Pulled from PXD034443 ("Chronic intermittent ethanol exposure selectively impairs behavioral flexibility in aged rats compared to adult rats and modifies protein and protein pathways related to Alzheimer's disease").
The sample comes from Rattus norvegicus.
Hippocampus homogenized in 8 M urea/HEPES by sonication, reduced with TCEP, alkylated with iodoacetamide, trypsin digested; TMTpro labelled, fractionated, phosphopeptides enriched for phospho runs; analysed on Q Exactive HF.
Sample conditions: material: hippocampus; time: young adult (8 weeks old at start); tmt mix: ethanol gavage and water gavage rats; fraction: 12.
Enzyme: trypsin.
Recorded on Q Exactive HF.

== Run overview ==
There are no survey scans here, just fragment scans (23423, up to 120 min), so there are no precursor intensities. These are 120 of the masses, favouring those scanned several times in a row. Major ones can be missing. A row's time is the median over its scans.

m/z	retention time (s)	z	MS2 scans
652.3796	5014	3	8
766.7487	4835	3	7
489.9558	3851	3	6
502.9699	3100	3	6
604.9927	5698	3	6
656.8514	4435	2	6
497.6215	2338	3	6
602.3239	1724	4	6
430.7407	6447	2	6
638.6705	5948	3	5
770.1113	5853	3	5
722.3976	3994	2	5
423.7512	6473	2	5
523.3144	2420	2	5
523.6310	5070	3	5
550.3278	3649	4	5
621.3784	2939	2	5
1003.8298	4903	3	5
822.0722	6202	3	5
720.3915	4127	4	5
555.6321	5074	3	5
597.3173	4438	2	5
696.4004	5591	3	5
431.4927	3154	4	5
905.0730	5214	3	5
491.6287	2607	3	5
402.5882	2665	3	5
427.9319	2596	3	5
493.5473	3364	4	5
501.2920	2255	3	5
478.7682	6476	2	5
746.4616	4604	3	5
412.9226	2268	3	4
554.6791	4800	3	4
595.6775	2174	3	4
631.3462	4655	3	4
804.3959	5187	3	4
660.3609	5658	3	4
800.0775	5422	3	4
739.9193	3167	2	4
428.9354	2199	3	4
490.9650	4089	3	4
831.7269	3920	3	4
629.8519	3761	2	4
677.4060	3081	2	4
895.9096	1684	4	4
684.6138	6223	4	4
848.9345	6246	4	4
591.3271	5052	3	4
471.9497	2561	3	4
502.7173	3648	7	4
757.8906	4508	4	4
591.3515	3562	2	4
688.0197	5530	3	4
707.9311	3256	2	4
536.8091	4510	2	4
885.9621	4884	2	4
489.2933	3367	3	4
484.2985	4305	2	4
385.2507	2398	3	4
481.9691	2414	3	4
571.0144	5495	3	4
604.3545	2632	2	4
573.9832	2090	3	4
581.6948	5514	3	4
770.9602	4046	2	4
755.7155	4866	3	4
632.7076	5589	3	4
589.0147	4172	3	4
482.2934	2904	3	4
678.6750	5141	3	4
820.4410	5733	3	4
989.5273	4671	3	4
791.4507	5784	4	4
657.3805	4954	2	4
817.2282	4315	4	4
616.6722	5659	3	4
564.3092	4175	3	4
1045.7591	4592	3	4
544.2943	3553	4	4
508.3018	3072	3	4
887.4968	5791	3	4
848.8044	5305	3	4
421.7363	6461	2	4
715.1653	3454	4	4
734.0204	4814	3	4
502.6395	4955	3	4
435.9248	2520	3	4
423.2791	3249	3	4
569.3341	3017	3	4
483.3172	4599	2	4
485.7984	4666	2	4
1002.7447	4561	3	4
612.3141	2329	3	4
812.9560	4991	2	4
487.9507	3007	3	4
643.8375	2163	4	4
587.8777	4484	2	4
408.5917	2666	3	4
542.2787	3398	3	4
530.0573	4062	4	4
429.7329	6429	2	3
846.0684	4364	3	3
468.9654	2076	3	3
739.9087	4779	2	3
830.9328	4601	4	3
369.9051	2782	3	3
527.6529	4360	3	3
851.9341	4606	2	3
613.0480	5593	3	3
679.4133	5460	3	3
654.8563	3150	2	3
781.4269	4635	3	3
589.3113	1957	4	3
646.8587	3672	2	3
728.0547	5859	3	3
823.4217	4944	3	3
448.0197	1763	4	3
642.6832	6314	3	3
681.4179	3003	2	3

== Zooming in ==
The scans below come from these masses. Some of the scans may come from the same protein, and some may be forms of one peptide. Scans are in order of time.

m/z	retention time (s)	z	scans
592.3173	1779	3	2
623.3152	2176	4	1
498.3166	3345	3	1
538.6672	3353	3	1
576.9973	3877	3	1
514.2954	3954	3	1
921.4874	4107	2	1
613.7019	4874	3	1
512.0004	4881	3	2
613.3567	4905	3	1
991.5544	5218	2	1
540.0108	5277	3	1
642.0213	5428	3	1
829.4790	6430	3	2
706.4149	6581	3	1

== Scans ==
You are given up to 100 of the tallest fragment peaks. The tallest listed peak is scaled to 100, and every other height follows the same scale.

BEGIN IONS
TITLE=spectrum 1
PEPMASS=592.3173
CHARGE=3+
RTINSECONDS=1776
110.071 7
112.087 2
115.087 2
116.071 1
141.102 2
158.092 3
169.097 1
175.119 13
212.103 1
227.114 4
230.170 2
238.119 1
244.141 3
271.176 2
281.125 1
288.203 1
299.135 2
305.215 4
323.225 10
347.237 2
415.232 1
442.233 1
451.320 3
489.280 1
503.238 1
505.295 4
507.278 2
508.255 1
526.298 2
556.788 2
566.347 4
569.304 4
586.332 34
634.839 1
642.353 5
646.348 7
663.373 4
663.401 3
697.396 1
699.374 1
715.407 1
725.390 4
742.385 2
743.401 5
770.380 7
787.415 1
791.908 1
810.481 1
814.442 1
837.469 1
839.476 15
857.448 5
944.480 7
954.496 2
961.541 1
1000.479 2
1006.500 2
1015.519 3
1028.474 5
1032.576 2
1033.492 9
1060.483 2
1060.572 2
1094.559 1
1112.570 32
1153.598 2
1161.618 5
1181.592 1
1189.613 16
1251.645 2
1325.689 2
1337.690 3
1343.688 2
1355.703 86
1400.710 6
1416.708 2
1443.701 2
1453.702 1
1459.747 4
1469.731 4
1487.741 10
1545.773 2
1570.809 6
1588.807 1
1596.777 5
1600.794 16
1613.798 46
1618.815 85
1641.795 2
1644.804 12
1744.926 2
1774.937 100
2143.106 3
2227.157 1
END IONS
Fragment matches:
* 175.119 = y1 +R
* 288.203 = y2 +L
* 489.280 = y5 +GGS
* 586.332 = y6 +P
* 857.448 = y9 +AAE
* 944.480 = y10 +S
* 1015.519 = y11 +A
* 1112.570 = y12 +P
* 556.788 = y12^2
* 634.839 = y13^2 +R
* 1355.703 = y14 +S
* 507.278 = b2 +[TMTpro]-DS
* 663.373 = b3 +R
* 1060.572 = b8
* 1189.613 = b9 +E
* 1343.688 = b11 +PG
* 1400.710 = b12 +G
* 1487.741 = b13 +S
* 158.092 = y1-NH3
* 271.176 = y2-NH3
* 415.232 = y4-NH3
* 569.304 = y6-NH3
* 1094.559 = y12-H2O
* 1251.645 = y13-NH3
* 1337.690 = y14-H2O
* 646.348 = b3-NH3
* 743.401 = b4-NH3
* 814.442 = b5-NH3
* 1469.731 = b13-H2O
* 791.908 = b14-H2O^2
* 1032.576 = a8
* 1161.618 = a9
* 1459.747 = a13
* 1774.937 = precursor
* 141.102 = internal-PA-CO
* 169.097 = internal-PA
* 212.103 = internal-PGG
* 244.141 = internal-SR
* 299.135 = internal-PGGS
* 112.087 = imm. R-NH3
* 305.215 = whole tag
Match: [TMTpro]-DSRPASAAEPGGSLR, 0.99
Protein: C2CD2-like (C2cd2l, F7EUW3)

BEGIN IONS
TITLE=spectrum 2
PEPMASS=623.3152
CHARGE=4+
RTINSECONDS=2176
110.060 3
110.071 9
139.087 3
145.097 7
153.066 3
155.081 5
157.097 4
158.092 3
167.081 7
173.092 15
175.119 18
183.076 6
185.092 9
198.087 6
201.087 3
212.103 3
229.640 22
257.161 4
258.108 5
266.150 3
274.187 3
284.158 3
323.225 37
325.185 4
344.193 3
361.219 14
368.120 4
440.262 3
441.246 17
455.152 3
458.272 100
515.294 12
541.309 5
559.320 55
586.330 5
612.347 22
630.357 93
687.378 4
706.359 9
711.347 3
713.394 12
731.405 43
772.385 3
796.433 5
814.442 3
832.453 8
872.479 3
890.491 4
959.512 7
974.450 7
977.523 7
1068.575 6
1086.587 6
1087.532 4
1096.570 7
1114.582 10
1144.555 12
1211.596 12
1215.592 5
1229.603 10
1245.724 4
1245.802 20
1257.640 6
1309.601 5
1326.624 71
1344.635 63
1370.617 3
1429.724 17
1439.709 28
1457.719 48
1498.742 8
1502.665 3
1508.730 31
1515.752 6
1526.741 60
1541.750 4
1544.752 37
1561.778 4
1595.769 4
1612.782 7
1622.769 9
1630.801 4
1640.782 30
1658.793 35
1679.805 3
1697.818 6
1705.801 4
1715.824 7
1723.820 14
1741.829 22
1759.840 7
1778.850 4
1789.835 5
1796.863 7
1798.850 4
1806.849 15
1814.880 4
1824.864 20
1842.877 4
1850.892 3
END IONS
Fragment matches:
* 175.119 = y1 +R
* 274.187 = y2 +V
* 361.219 = y3 +S
* 458.272 = y4 +P
* 229.640 = y4^2
* 559.320 = y5 +T
* 630.357 = y6 +A
* 731.405 = y7 +T
* 832.453 = y8 +T
* 890.491 = b6
* 977.523 = b7 +S
* 1114.582 = b8 +H
* 1229.603 = b9 +D
* 1344.635 = b10 +D
* 1457.719 = b11 +L
* 1544.752 = b12 +S
* 1658.793 = b13 +N
* 1759.840 = b14 +T
* 158.092 = y1-NH3
* 257.161 = y2-NH3
* 344.193 = y3-NH3
* 440.262 = y4-H2O
* 441.246 = y4-NH3
* 541.309 = y5-H2O
* 612.347 = y6-H2O
* 713.394 = y7-H2O
* 814.442 = y8-H2O
* 872.479 = b6-H2O
* 959.512 = b7-H2O
* 1096.570 = b8-H2O
* 1211.596 = b9-H2O
* 1326.624 = b10-H2O
* 1439.709 = b11-H2O
* 1526.741 = b12-H2O
* 1640.782 = b13-H2O
* 1741.829 = b14-H2O
* 1842.877 = b15-H2O
* 1086.587 = a8
* 1429.724 = a11
* 1630.801 = a13
* 145.097 = internal-TA-CO
* 155.081 = internal-TA-H2O
* 157.097 = internal-PS-CO
* 167.081 = internal-PS-H2O
* 173.092 = internal-TA
* 185.092 = internal-PS
* 368.120 = internal-HDD
* 455.152 = internal-SHDD
* 110.071 = imm. H
Match: [TMTpro]-EAGLSQSHDDLSNTTATPSVR, 0.99
Protein: C2CD2-like (C2cd2l, F7EUW3)

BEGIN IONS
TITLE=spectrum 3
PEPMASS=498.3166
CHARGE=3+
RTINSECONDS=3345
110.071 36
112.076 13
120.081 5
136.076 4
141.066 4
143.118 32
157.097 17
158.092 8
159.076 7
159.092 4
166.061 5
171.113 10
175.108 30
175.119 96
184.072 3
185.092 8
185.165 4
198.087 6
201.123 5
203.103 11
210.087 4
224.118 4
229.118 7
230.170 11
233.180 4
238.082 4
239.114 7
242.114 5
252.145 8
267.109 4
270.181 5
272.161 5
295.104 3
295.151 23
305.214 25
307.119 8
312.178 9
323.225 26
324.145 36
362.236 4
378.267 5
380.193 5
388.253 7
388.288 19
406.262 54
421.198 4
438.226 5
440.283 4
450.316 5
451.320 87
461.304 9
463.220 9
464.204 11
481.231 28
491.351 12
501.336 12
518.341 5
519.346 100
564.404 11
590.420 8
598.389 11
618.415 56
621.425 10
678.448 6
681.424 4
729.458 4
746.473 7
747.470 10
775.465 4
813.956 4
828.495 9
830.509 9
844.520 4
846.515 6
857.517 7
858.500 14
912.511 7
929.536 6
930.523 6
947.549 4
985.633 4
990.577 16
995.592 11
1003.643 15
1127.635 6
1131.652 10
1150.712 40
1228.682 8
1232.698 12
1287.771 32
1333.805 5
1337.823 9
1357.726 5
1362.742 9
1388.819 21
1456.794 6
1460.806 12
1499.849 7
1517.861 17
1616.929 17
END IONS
Fragment matches:
* 451.320 = y1 +K[TMTpro]
* 564.404 = y2 +I
* 621.425 = y3 +G
* 678.448 = y4 +G
* 747.470 = y5 +S[Dehydrated]
* 406.262 = b1 +[TMTpro]-T
* 519.346 = b2 +I
* 618.415 = b3 +V
* 746.473 = b4 +Q
* 929.536 = b7 +S[Dehydrated]GG
* 857.517 = y6-H2O
* 858.500 = y6-NH3
* 501.336 = b2-H2O
* 912.511 = b7-NH3
* 378.267 = a1
* 491.351 = a2
* 590.420 = a3
* 166.061 = internal-S[Dehydrated]GG-H2O
* 184.072 = internal-S[Dehydrated]GG
* 305.214 = whole tag
Match: [TMTpro]-TIVQS[Dehydrated]GGIK[TMTpro], 0.90
Protein: Rap1 GTPase-GDP dissociation stimulator 1 (Rap1gds1, A0A0G2K1D2)

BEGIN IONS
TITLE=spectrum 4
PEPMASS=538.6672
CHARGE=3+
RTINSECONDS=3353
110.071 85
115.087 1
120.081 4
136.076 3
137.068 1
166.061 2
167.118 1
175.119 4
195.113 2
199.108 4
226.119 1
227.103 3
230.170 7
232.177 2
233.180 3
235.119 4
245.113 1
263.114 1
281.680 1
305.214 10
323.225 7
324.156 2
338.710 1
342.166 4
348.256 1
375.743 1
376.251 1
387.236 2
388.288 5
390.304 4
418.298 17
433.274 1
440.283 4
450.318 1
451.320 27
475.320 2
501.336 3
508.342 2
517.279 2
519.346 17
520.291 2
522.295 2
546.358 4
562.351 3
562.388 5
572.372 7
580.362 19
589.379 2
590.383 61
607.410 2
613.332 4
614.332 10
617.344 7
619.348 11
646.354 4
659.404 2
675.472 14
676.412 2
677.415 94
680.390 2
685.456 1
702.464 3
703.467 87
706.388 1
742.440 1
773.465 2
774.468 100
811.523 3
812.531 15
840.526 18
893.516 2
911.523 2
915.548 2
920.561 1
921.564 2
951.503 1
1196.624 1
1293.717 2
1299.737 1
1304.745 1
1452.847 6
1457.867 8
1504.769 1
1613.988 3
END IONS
Fragment matches:
* 451.320 = y1 +K[TMTpro]
* 580.362 = y2 +E
* 677.415 = y3 +P
* 774.468 = y4 +P
* 911.523 = y5 +H
* 418.298 = b1 +[TMTpro]-L
* 519.346 = b2 +T
* 590.383 = b3 +A
* 703.467 = b4 +L
* 840.526 = b5 +H
* 562.351 = y2-H2O
* 281.680 = y2-H2O^2
* 659.404 = y3-H2O
* 893.516 = y5-H2O
* 501.336 = b2-H2O
* 572.372 = b3-H2O
* 685.456 = b4-H2O
* 390.304 = a1
* 562.388 = a3
* 675.472 = a4
* 812.531 = a5
* 1613.988 = precursor
* 167.118 = internal-PP-CO
* 195.113 = internal-PP
* 199.108 = internal-PE-CO
* 227.103 = internal-PE
* 235.119 = internal-HP
* 324.156 = internal-PPE
* 110.071 = imm. H
* 305.214 = whole tag
Match: [TMTpro]-LTALHPPEK[TMTpro], 0.99
Protein: Signal recognition particle receptor subunit alpha (Srpra, Q3KRC3)

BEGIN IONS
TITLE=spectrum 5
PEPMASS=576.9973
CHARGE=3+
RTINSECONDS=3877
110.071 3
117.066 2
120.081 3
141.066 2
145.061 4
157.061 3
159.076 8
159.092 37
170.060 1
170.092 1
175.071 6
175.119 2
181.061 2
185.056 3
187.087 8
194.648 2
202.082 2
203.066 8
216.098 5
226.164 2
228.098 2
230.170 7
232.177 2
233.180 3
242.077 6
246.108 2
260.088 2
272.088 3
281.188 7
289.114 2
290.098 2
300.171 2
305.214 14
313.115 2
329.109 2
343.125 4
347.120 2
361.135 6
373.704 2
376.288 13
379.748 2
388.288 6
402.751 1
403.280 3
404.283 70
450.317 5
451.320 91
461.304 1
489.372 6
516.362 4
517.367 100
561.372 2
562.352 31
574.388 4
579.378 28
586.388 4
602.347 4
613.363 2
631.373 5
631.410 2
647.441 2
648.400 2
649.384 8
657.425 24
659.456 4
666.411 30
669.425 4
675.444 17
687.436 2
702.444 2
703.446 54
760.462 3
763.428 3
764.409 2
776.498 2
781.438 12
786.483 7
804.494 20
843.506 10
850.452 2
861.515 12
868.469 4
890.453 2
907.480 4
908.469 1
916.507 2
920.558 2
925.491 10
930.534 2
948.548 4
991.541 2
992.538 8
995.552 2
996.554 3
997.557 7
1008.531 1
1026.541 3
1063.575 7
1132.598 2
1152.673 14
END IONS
Fragment matches:
* 451.320 = y1 +K[TMTpro]
* 226.164 = y1^2
* 579.378 = y2 +Q
* 666.411 = y3 +S
* 781.438 = y4 +D
* 868.469 = y5 +S
* 925.491 = y6 +G
* 1026.541 = y7 +T
* 404.283 = b1 +[TMTpro]-V
* 517.367 = b2 +I
* 703.446 = b3 +W
* 804.494 = b4 +T
* 861.515 = b5 +G
* 948.548 = b6 +S
* 1063.575 = b7 +D
* 561.372 = y2-H2O
* 562.352 = y2-NH3
* 648.400 = y3-H2O
* 649.384 = y3-NH3
* 763.428 = y4-H2O
* 764.409 = y4-NH3
* 850.452 = y5-H2O
* 907.480 = y6-H2O
* 908.469 = y6-NH3
* 1008.531 = y7-H2O
* 786.483 = b4-H2O
* 843.506 = b5-H2O
* 930.534 = b6-H2O
* 1132.598 = b8-H2O
* 376.288 = a1
* 489.372 = a2
* 776.498 = a4
* 920.558 = a6
* 117.066 = internal-GS-CO
* 141.066 = internal-TG-H2O
* 145.061 = internal-GS
* 159.076 = internal-TG
* 175.071 = internal-SD-CO
* 185.056 = internal-SD-H2O
* 203.066 = internal-SD
* 216.098 = internal-SQ
* 228.098 = internal-TGS-H2O
* 242.077 = internal-GSD-H2O
* 246.108 = internal-TGS
* 260.088 = internal-GSD
* 272.088 = internal-SDS-H2O
* 290.098 = internal-SDS
* 300.171 = internal-IW
* 347.120 = internal-GSDS
* 361.135 = internal-TGSD
* 159.092 = imm. W
* 305.214 = whole tag
Match: [TMTpro]-VIWTGSDSQK[TMTpro], 0.99
Protein: Geranylgeranyl transferase type-2 subunit alpha (Rabggta, Q08602)

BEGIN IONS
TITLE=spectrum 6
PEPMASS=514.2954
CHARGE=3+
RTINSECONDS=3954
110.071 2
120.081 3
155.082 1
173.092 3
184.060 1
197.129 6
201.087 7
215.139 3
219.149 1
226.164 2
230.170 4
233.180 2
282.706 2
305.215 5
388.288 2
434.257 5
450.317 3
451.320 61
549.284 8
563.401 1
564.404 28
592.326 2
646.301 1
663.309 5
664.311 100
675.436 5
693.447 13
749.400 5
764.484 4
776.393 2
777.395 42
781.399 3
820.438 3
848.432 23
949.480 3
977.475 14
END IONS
Fragment matches:
* 451.320 = y1 +K[TMTpro]
* 226.164 = y1^2
* 564.404 = y2 +L
* 282.706 = y2^2
* 693.447 = y3 +E
* 764.484 = y4 +A
* 434.257 = b1 +[TMTpro]-E
* 549.284 = b2 +D
* 664.311 = b3 +D
* 777.395 = b4 +L
* 848.432 = b5 +A
* 977.475 = b6 +E
* 675.436 = y3-H2O
* 646.301 = b3-H2O
* 749.400 = a4
* 820.438 = a5
* 949.480 = a6
* 173.092 = internal-AE-CO
* 201.087 = internal-AE
* 305.215 = whole tag
Match: [TMTpro]-EDDLAELK[TMTpro], 0.99
Protein: Rap1 GTPase-GDP dissociation stimulator 1 (Rap1gds1, A0A0G2K1D2)

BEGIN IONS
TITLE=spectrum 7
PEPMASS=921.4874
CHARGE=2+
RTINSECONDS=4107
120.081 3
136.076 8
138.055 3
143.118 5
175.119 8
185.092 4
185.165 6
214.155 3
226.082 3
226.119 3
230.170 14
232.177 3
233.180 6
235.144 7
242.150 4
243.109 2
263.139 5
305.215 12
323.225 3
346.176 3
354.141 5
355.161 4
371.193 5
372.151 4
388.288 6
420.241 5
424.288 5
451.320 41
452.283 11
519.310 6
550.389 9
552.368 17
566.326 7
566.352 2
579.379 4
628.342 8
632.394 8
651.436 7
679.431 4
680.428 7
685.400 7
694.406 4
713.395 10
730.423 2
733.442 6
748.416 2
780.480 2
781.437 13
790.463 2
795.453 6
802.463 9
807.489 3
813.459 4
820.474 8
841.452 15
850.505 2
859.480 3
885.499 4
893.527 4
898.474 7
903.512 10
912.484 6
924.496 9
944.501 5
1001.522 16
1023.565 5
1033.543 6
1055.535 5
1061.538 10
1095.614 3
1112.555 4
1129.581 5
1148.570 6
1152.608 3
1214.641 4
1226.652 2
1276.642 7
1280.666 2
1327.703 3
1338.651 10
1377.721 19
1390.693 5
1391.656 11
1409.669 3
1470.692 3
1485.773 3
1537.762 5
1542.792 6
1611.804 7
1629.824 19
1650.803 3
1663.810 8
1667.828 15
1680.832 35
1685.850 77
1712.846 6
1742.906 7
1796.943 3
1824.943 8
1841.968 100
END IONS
Fragment matches:
* 451.320 = y1 +K[TMTpro]
* 566.352 = y2 +D
* 694.406 = y3 +Q
* 781.437 = y4 +S
* 944.501 = y5 +Y
* 1001.522 = y6 +G
* 1129.581 = y7 +Q
* 1390.693 = y9 +NF
* 452.283 = b1 +[TMTpro]-F
* 566.326 = b2 +N
* 713.395 = b3 +F
* 841.452 = b4 +Q
* 898.474 = b5 +G
* 1061.538 = b6 +Y
* 1148.570 = b7 +S
* 1391.656 = b9 +QD
* 1112.555 = y7-NH3
* 424.288 = a1
* 685.400 = a3
* 813.459 = a4
* 1033.543 = a6
* 912.484 = precursor-H2O^2
* 1841.968 = precursor
* 120.081 = imm. F
* 136.076 = imm. Y
* 305.215 = whole tag
Match: [TMTpro]-FNFQGYSQDK[TMTpro], 0.99
Protein: E3 ubiquitin-protein ligase (Ubr1, D5MTG9)

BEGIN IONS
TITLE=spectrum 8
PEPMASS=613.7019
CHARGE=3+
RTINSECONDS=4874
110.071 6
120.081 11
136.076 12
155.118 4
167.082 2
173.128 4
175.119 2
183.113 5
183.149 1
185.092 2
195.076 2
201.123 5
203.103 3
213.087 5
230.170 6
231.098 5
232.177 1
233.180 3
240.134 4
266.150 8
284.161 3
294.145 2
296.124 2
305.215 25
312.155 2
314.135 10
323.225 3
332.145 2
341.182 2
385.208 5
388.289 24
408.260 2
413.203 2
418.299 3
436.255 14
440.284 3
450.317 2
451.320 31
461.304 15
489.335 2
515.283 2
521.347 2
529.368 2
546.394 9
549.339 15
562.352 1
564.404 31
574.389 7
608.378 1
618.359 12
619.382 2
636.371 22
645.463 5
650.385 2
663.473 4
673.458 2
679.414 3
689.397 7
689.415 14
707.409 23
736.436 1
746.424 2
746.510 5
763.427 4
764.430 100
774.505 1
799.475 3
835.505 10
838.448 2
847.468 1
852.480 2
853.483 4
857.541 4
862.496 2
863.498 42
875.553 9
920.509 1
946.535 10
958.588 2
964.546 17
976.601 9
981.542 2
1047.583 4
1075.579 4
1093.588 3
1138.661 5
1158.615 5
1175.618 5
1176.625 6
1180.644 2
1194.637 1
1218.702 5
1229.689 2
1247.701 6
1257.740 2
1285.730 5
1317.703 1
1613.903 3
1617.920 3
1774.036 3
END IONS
Fragment matches:
* 451.320 = y1 +K[TMTpro]
* 564.404 = y2 +L
* 663.473 = y3 +V
* 746.510 = y4 +T[Dehydrated]
* 875.553 = y5 +E
* 976.601 = y6 +T
* 436.255 = b1 +[TMTpro]-M
* 549.339 = b2 +L
* 636.371 = b3 +S
* 707.409 = b4 +A
* 764.430 = b5 +G
* 863.498 = b6 +V
* 964.546 = b7 +T
* 1093.588 = b8 +E
* 1176.625 = b9 +T[Dehydrated]
* 546.394 = y2-H2O
* 645.463 = y3-H2O
* 857.541 = y5-H2O
* 958.588 = y6-H2O
* 618.359 = b3-H2O
* 689.397 = b4-H2O
* 746.424 = b5-H2O
* 946.535 = b7-H2O
* 1075.579 = b8-H2O
* 1158.615 = b9-H2O
* 408.260 = a1
* 521.347 = a2
* 608.378 = a3
* 679.414 = a4
* 736.436 = a5
* 835.505 = a6
* 155.118 = internal-T[Dehydrated]V-CO
* 173.128 = internal-LS-CO
* 183.113 = internal-T[Dehydrated]V
* 185.092 = internal-ET[Dehydrated]-CO
* 195.076 = internal-ET[Dehydrated]-H2O
* 201.123 = internal-LS
* 203.103 = internal-TE-CO
* 213.087 = internal-ET[Dehydrated]
* 231.098 = internal-TE
* 294.145 = internal-ET[Dehydrated]V-H2O
* 296.124 = internal-TET[Dehydrated]-H2O
* 312.155 = internal-ET[Dehydrated]V
* 314.135 = internal-TET[Dehydrated]
* 413.203 = internal-VTET[Dehydrated]
* 305.215 = whole tag
Match: [TMTpro]-MLSAGVTET[Dehydrated]VLK[TMTpro], 0.90
Protein: Rap1 GTPase-GDP dissociation stimulator 1 (Rap1gds1, A0A0G2K1D2)

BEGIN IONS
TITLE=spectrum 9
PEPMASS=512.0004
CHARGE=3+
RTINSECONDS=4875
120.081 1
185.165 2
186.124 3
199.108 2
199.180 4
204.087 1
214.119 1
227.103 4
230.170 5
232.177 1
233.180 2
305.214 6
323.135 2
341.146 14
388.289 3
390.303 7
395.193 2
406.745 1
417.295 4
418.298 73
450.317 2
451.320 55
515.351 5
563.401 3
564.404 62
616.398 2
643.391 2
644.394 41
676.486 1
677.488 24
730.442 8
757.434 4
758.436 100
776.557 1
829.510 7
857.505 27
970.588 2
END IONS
Fragment matches:
* 451.320 = y1 +K[TMTpro]
* 564.404 = y2 +L
* 677.488 = y3 +L
* 776.557 = y4 +V
* 418.298 = b1 +[TMTpro]-L
* 515.351 = b2 +P
* 644.394 = b3 +E
* 758.436 = b4 +N
* 857.505 = b5 +V
* 970.588 = b6 +L
* 390.303 = a1
* 616.398 = a3
* 730.442 = a4
* 829.510 = a5
* 186.124 = internal-NV-CO
* 199.108 = internal-PE-CO
* 214.119 = internal-NV
* 227.103 = internal-PE
* 323.135 = internal-PEN-H2O
* 341.146 = internal-PEN
* 305.214 = whole tag
Match: [TMTpro]-LPENVLLK[TMTpro], 0.99
Protein: Geranylgeranyl transferase type-2 subunit alpha (Rabggta, Q08602)

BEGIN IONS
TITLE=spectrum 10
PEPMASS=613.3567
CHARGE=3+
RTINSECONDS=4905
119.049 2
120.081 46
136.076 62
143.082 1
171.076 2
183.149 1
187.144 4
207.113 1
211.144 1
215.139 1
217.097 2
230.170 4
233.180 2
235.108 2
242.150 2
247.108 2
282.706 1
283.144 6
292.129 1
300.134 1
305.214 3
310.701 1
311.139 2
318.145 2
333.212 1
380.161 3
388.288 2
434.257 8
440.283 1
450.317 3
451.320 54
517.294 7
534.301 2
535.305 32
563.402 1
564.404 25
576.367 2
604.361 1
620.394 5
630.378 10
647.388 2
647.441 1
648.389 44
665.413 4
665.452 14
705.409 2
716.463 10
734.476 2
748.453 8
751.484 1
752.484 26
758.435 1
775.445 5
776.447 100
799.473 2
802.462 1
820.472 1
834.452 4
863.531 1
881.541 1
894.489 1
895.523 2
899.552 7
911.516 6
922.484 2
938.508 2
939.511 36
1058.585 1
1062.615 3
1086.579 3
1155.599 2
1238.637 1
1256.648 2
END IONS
Fragment matches:
* 451.320 = y1 +K[TMTpro]
* 564.404 = y2 +L
* 282.706 = y2^2
* 665.452 = y3 +T
* 752.484 = y4 +S
* 899.552 = y5 +F
* 1062.615 = y6 +Y
* 434.257 = b1 +[TMTpro]-E
* 535.305 = b2 +T
* 648.389 = b3 +L
* 776.447 = b4 +Q
* 939.511 = b5 +Y
* 1086.579 = b6 +F
* 647.441 = y3-H2O
* 734.476 = y4-H2O
* 881.541 = y5-H2O
* 517.294 = b2-H2O
* 630.378 = b3-H2O
* 758.435 = b4-H2O
* 922.484 = b5-NH3
* 1155.599 = b7-H2O
* 1256.648 = b8-H2O
* 620.394 = a3
* 748.453 = a4
* 911.516 = a5
* 1058.585 = a6
* 187.144 = internal-TL-CO
* 207.113 = internal-FS-CO
* 215.139 = internal-TL
* 217.097 = internal-FS-H2O
* 235.108 = internal-FS
* 242.150 = internal-LQ
* 283.144 = internal-YF-CO
* 292.129 = internal-QY
* 311.139 = internal-YF
* 120.081 = imm. F
* 136.076 = imm. Y
* 305.214 = whole tag
Match: [TMTpro]-ETLQYFSTLK[TMTpro], 0.99
Protein: Geranylgeranyl transferase type-2 subunit alpha (Rabggta, Q08602)

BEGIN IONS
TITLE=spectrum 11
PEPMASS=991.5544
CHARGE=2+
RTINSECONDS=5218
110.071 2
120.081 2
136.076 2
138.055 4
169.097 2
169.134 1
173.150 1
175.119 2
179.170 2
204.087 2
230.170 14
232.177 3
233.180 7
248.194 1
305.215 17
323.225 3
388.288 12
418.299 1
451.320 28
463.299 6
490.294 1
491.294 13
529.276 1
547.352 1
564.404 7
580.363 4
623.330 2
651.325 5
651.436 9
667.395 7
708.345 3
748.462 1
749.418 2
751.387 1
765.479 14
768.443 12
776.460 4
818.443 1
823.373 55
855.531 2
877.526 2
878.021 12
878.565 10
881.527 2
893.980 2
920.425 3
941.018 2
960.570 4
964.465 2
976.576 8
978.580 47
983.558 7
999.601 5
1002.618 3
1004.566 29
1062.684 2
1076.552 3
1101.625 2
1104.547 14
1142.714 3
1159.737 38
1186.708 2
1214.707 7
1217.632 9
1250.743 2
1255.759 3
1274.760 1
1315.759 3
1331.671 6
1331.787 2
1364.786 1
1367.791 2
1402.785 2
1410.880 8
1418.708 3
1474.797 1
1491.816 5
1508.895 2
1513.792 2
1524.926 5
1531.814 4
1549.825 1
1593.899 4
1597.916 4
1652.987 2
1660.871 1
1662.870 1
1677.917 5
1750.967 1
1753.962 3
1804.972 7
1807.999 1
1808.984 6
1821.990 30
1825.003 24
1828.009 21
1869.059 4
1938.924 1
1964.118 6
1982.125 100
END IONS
Fragment matches:
* 451.320 = y1 +K[TMTpro]
* 564.404 = y2 +L
* 651.436 = y3 +S
* 765.479 = y4 +N
* 878.565 = y5 +L
* 1062.684 = y7 +AL
* 1159.737 = y8 +P
* 1274.760 = y9 +D
* 1331.787 = y10 +G
* 1491.816 = y11 +C[Carbamidomethyl]
* 491.294 = b1 +[TMTpro]-W
* 651.325 = b2 +C[Carbamidomethyl]
* 708.345 = b3 +G
* 823.373 = b4 +D
* 920.425 = b5 +P
* 1104.547 = b7 +AL
* 1217.632 = b8 +L
* 1331.671 = b9 +N
* 1418.708 = b10 +S
* 1142.714 = y8-NH3
* 1474.797 = y11-NH3
* 1513.792 = b11-H2O
* 463.299 = a1
* 623.330 = a2
* 1076.552 = a7
* 305.215 = whole tag
Match: [TMTpro]-WC[Carbamidomethyl]GDPALLNSLK[TMTpro], 0.99
Protein: E3 ubiquitin-protein ligase (Ubr1, D5MTG9)

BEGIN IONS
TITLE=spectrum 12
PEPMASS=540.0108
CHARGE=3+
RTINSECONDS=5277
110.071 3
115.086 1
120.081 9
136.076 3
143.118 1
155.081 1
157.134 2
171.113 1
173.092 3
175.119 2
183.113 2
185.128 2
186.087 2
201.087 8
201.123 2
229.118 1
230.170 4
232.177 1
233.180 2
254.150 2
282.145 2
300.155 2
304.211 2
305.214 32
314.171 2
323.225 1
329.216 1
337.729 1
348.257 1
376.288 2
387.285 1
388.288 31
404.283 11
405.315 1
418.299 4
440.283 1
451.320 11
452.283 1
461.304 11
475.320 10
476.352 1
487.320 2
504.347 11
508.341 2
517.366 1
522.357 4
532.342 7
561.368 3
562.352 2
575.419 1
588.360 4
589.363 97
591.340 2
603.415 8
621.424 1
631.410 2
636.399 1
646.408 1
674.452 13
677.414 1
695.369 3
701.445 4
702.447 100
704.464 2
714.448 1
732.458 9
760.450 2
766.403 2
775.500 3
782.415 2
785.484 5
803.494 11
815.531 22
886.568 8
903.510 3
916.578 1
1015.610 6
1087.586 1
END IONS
Fragment matches: no ion series assigned
Match: no peptide assigned

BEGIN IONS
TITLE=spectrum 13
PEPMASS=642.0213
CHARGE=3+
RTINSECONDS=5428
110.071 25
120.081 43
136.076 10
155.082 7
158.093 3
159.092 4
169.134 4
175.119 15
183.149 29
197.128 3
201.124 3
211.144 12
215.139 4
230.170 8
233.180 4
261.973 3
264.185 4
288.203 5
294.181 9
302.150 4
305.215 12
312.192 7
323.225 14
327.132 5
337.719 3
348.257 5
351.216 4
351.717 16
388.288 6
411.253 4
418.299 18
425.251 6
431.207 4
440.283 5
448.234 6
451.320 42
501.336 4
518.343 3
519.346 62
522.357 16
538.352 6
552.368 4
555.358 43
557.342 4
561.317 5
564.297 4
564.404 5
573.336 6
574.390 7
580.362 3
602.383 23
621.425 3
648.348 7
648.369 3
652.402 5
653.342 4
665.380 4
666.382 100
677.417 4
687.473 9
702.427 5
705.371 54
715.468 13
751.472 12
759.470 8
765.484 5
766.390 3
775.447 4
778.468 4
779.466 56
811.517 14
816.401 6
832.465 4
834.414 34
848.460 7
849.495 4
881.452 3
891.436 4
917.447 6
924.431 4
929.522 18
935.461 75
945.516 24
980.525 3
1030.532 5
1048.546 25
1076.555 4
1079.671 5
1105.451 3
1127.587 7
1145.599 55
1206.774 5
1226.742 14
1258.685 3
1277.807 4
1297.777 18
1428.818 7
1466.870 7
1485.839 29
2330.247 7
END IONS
Fragment matches:
* 175.119 = y1 +R
* 288.203 = y2 +L
* 448.234 = y3 +C[Carbamidomethyl]
* 561.317 = y4 +L
* 648.348 = y5 +S
* 705.371 = y6 +G
* 834.414 = y7 +E
* 935.461 = y8 +T
* 1048.546 = y9 +L
* 1145.599 = y10 +P
* 1258.685 = y11 +L
* 519.346 = b2 +[TMTpro]-TL
* 666.382 = b3 +M[Oxidation]
* 779.466 = b4 +L
* 158.093 = y1-NH3
* 431.207 = y3-NH3
* 816.401 = y7-H2O
* 917.447 = y8-H2O
* 1030.532 = y9-H2O
* 1127.587 = y10-H2O
* 564.297 = y10-H2O^2
* 501.336 = b2-H2O
* 602.383 = b3-CH4SO
* 648.369 = b3-H2O
* 715.468 = b4-CH4SO
* 751.472 = a4
* 183.149 = internal-LP-CO
* 197.128 = internal-LT-H2O
* 201.124 = internal-SL
* 211.144 = internal-LP
* 215.139 = internal-LT
* 294.181 = internal-PLT-H2O
* 312.192 = internal-PLT
* 305.215 = whole tag
Match: [TMTpro]-TLM[Oxidation]LPLTEGSLC[Carbamidomethyl]LR, 0.90; or [TMTpro]-LTM[Oxidation]LPLTEGSLC[Carbamidomethyl]LR, 0.05
Protein: Mitoguardin 2 (Miga2, A6JTY1)

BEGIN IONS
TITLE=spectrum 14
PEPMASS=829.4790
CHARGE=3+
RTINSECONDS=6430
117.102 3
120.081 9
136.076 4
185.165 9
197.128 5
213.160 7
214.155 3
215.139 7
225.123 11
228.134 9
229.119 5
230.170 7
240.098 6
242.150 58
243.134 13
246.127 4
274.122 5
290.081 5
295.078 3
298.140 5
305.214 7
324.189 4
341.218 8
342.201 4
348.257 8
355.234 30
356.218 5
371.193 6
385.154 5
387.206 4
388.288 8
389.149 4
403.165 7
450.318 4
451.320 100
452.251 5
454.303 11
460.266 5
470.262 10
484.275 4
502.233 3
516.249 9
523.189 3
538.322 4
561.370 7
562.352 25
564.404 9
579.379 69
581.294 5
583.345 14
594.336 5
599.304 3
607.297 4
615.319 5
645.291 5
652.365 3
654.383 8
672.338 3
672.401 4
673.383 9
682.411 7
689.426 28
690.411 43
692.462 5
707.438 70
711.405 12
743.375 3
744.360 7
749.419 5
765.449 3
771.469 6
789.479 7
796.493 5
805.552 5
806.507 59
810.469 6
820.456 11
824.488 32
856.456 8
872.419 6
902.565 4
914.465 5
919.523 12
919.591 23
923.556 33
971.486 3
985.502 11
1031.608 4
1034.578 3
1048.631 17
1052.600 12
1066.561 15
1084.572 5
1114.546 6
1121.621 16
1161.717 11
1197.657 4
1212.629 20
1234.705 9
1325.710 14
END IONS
Fragment matches:
* 451.320 = y1 +K[TMTpro]
* 579.379 = y2 +Q
* 707.438 = y3 +Q
* 806.507 = y4 +V
* 919.591 = y5 +I
* 1048.631 = y6 +E
* 1161.717 = y7 +L
* 242.150 = b2 +LQ
* 355.234 = b3 +L
* 454.303 = b4 +V
* 583.345 = b5 +E
* 654.383 = b6 +A
* 711.405 = b7 +G
* 824.488 = b8 +L
* 923.556 = b9 +V
* 1052.600 = b10 +E
* 1212.629 = b11 +C[Carbamidomethyl]
* 1325.710 = b12 +L
* 561.370 = y2-H2O
* 562.352 = y2-NH3
* 689.426 = y3-H2O
* 690.411 = y3-NH3
* 789.479 = y4-NH3
* 902.565 = y5-NH3
* 1031.608 = y6-NH3
* 225.123 = b2-NH3
* 214.155 = a2
* 796.493 = a8
* 185.165 = internal-LV-CO
* 213.160 = internal-LV
* 215.139 = internal-LE-CO
* 228.134 = internal-VQ
* 229.119 = internal-VE
* 243.134 = internal-LE
* 246.127 = internal-C[Carbamidomethyl]L-CO
* 274.122 = internal-C[Carbamidomethyl]L
* 290.081 = internal-EC[Carbamidomethyl]
* 324.189 = internal-LVE-H2O
* 341.218 = internal-QLV
* 342.201 = internal-LVE
* 356.218 = internal-LLE
* 371.193 = internal-EAGL
* 385.154 = internal-EC[Carbamidomethyl]L-H2O
* 387.206 = internal-C[Carbamidomethyl]LL
* 389.149 = internal-VEC[Carbamidomethyl]
* 403.165 = internal-EC[Carbamidomethyl]L
* 470.262 = internal-QLVE
* 502.233 = internal-LVEC[Carbamidomethyl]
* 516.249 = internal-EC[Carbamidomethyl]LL
* 305.214 = whole tag
Match: LQLVEAGLVEC[Carbamidomethyl]LLEIVQQK[TMTpro], 0.99
Protein: Rap1 GTPase-GDP dissociation stimulator 1 (Rap1gds1, A0A0G2K1D2)

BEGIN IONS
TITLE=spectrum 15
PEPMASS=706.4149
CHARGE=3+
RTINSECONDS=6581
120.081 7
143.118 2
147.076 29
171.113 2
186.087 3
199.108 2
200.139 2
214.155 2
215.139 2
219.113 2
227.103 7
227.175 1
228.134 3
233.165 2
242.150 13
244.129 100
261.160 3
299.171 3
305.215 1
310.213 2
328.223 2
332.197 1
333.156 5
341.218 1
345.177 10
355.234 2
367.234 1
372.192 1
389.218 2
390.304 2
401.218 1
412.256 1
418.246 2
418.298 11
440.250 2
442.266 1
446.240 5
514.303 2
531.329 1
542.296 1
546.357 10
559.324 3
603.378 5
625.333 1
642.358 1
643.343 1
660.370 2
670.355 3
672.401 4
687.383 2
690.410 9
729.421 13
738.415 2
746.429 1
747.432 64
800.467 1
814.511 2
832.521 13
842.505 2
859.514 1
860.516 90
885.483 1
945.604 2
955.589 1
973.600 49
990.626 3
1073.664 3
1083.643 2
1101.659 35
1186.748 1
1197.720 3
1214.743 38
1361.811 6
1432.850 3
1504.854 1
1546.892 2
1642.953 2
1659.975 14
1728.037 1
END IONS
Fragment matches:
* 147.076 = y1 +Q
* 244.129 = y2 +P
* 345.177 = y3 +T
* 418.298 = b1 +[TMTpro]-I
* 546.357 = b2 +Q
* 603.378 = b3 +G
* 690.410 = b4 +S
* 747.432 = b5 +G
* 860.516 = b6 +I
* 973.600 = b7 +L
* 1101.659 = b8 +Q
* 1214.743 = b9 +L
* 1361.811 = b10 +F
* 1432.850 = b11 +A
* 1546.892 = b12 +N
* 1659.975 = b13 +L
* 227.103 = y2-NH3
* 440.250 = y4-H2O
* 738.415 = y7-H2O
* 885.483 = y8-H2O
* 672.401 = b4-H2O
* 729.421 = b5-H2O
* 842.505 = b6-H2O
* 955.589 = b7-H2O
* 1083.643 = b8-H2O
* 1197.720 = b9-NH3
* 1642.953 = b13-NH3
* 390.304 = a1
* 832.521 = a6
* 945.604 = a7
* 1073.664 = a8
* 1186.748 = a9
* 143.118 = internal-GI-CO
* 171.113 = internal-GI
* 186.087 = internal-QG
* 199.108 = internal-TP
* 200.139 = internal-NL-CO
* 214.155 = internal-LQ-CO
* 215.139 = internal-LT
* 219.113 = internal-FA
* 227.175 = internal-IL
* 228.134 = internal-NL
* 233.165 = internal-LF-CO
* 242.150 = internal-LQ
* 261.160 = internal-LF
* 299.171 = internal-ANL
* 310.213 = internal-LLT-H2O
* 328.223 = internal-LLT
* 332.197 = internal-LFA
* 333.156 = internal-FAN
* 341.218 = internal-NLL
* 355.234 = internal-ILQ
* 389.218 = internal-QLF
* 412.256 = internal-GILQ
* 442.266 = internal-NLLT
* 446.240 = internal-LFAN
* 120.081 = imm. F
* 305.215 = whole tag
Match: [TMTpro]-IQGSGILQLFANLLTPQ, 0.99
Protein: Rap1 GTPase-GDP dissociation stimulator 1 (Rap1gds1, A0A0G2K1D2)

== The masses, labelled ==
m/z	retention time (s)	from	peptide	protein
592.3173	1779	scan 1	[TMTpro]-DSRPASAAEPGGSLR	C2cd2l
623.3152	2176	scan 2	[TMTpro]-EAGLSQSHDDLSNTTATPSVR	C2cd2l
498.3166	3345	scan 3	[TMTpro]-TIVQS[Dehydrated]GGIK[TMTpro]	Rap1gds1
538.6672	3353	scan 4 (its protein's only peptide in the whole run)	[TMTpro]-LTALHPPEK[TMTpro]	Srpra (rests on one peptide)
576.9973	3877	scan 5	[TMTpro]-VIWTGSDSQK[TMTpro]	Rabggta
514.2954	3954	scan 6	[TMTpro]-EDDLAELK[TMTpro]	Rap1gds1
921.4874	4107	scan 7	[TMTpro]-FNFQGYSQDK[TMTpro]	Ubr1
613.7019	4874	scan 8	[TMTpro]-MLSAGVTET[Dehydrated]VLK[TMTpro]	Rap1gds1
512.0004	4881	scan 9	[TMTpro]-LPENVLLK[TMTpro]	Rabggta
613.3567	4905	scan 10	[TMTpro]-ETLQYFSTLK[TMTpro]	Rabggta
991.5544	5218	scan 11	[TMTpro]-WC[Carbamidomethyl]GDPALLNSLK[TMTpro]	Ubr1
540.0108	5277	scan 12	not assigned	-
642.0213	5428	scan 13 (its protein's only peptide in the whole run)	[TMTpro]-TLM[Oxidation]LPLTEGSLC[Carbamidomethyl]LR	Miga2 (rests on one peptide)
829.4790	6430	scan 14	LQLVEAGLVEC[Carbamidomethyl]LLEIVQQK[TMTpro]	Rap1gds1
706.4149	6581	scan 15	[TMTpro]-IQGSGILQLFANLLTPQ	Rap1gds1

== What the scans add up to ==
- Scans 1 and 2: 2 peptides of C2CD2-like (C2cd2l, F7EUW3). These scans cover residues 47-61 and 658-678 of its 708 residues.
- Scans 3, 6, 8, 14 and 15: 5 peptides of Rap1 GTPase-GDP dissociation stimulator 1 (Rap1gds1, A0A0G2K1D2). These scans cover residues 45-61, 259-277, 283-290, 398-409 and 485-493 of its 607 residues.
- Scans 5, 9 and 10: 3 peptides of Geranylgeranyl transferase type-2 subunit alpha (Rabggta, Q08602). These scans cover residues 203-210, 320-329 and 403-412 of its 567 residues.
- Scans 7 and 11: 2 peptides of E3 ubiquitin-protein ligase (Ubr1, D5MTG9). These scans cover residues 459-468 and 1576-1587 of its 1757 residues.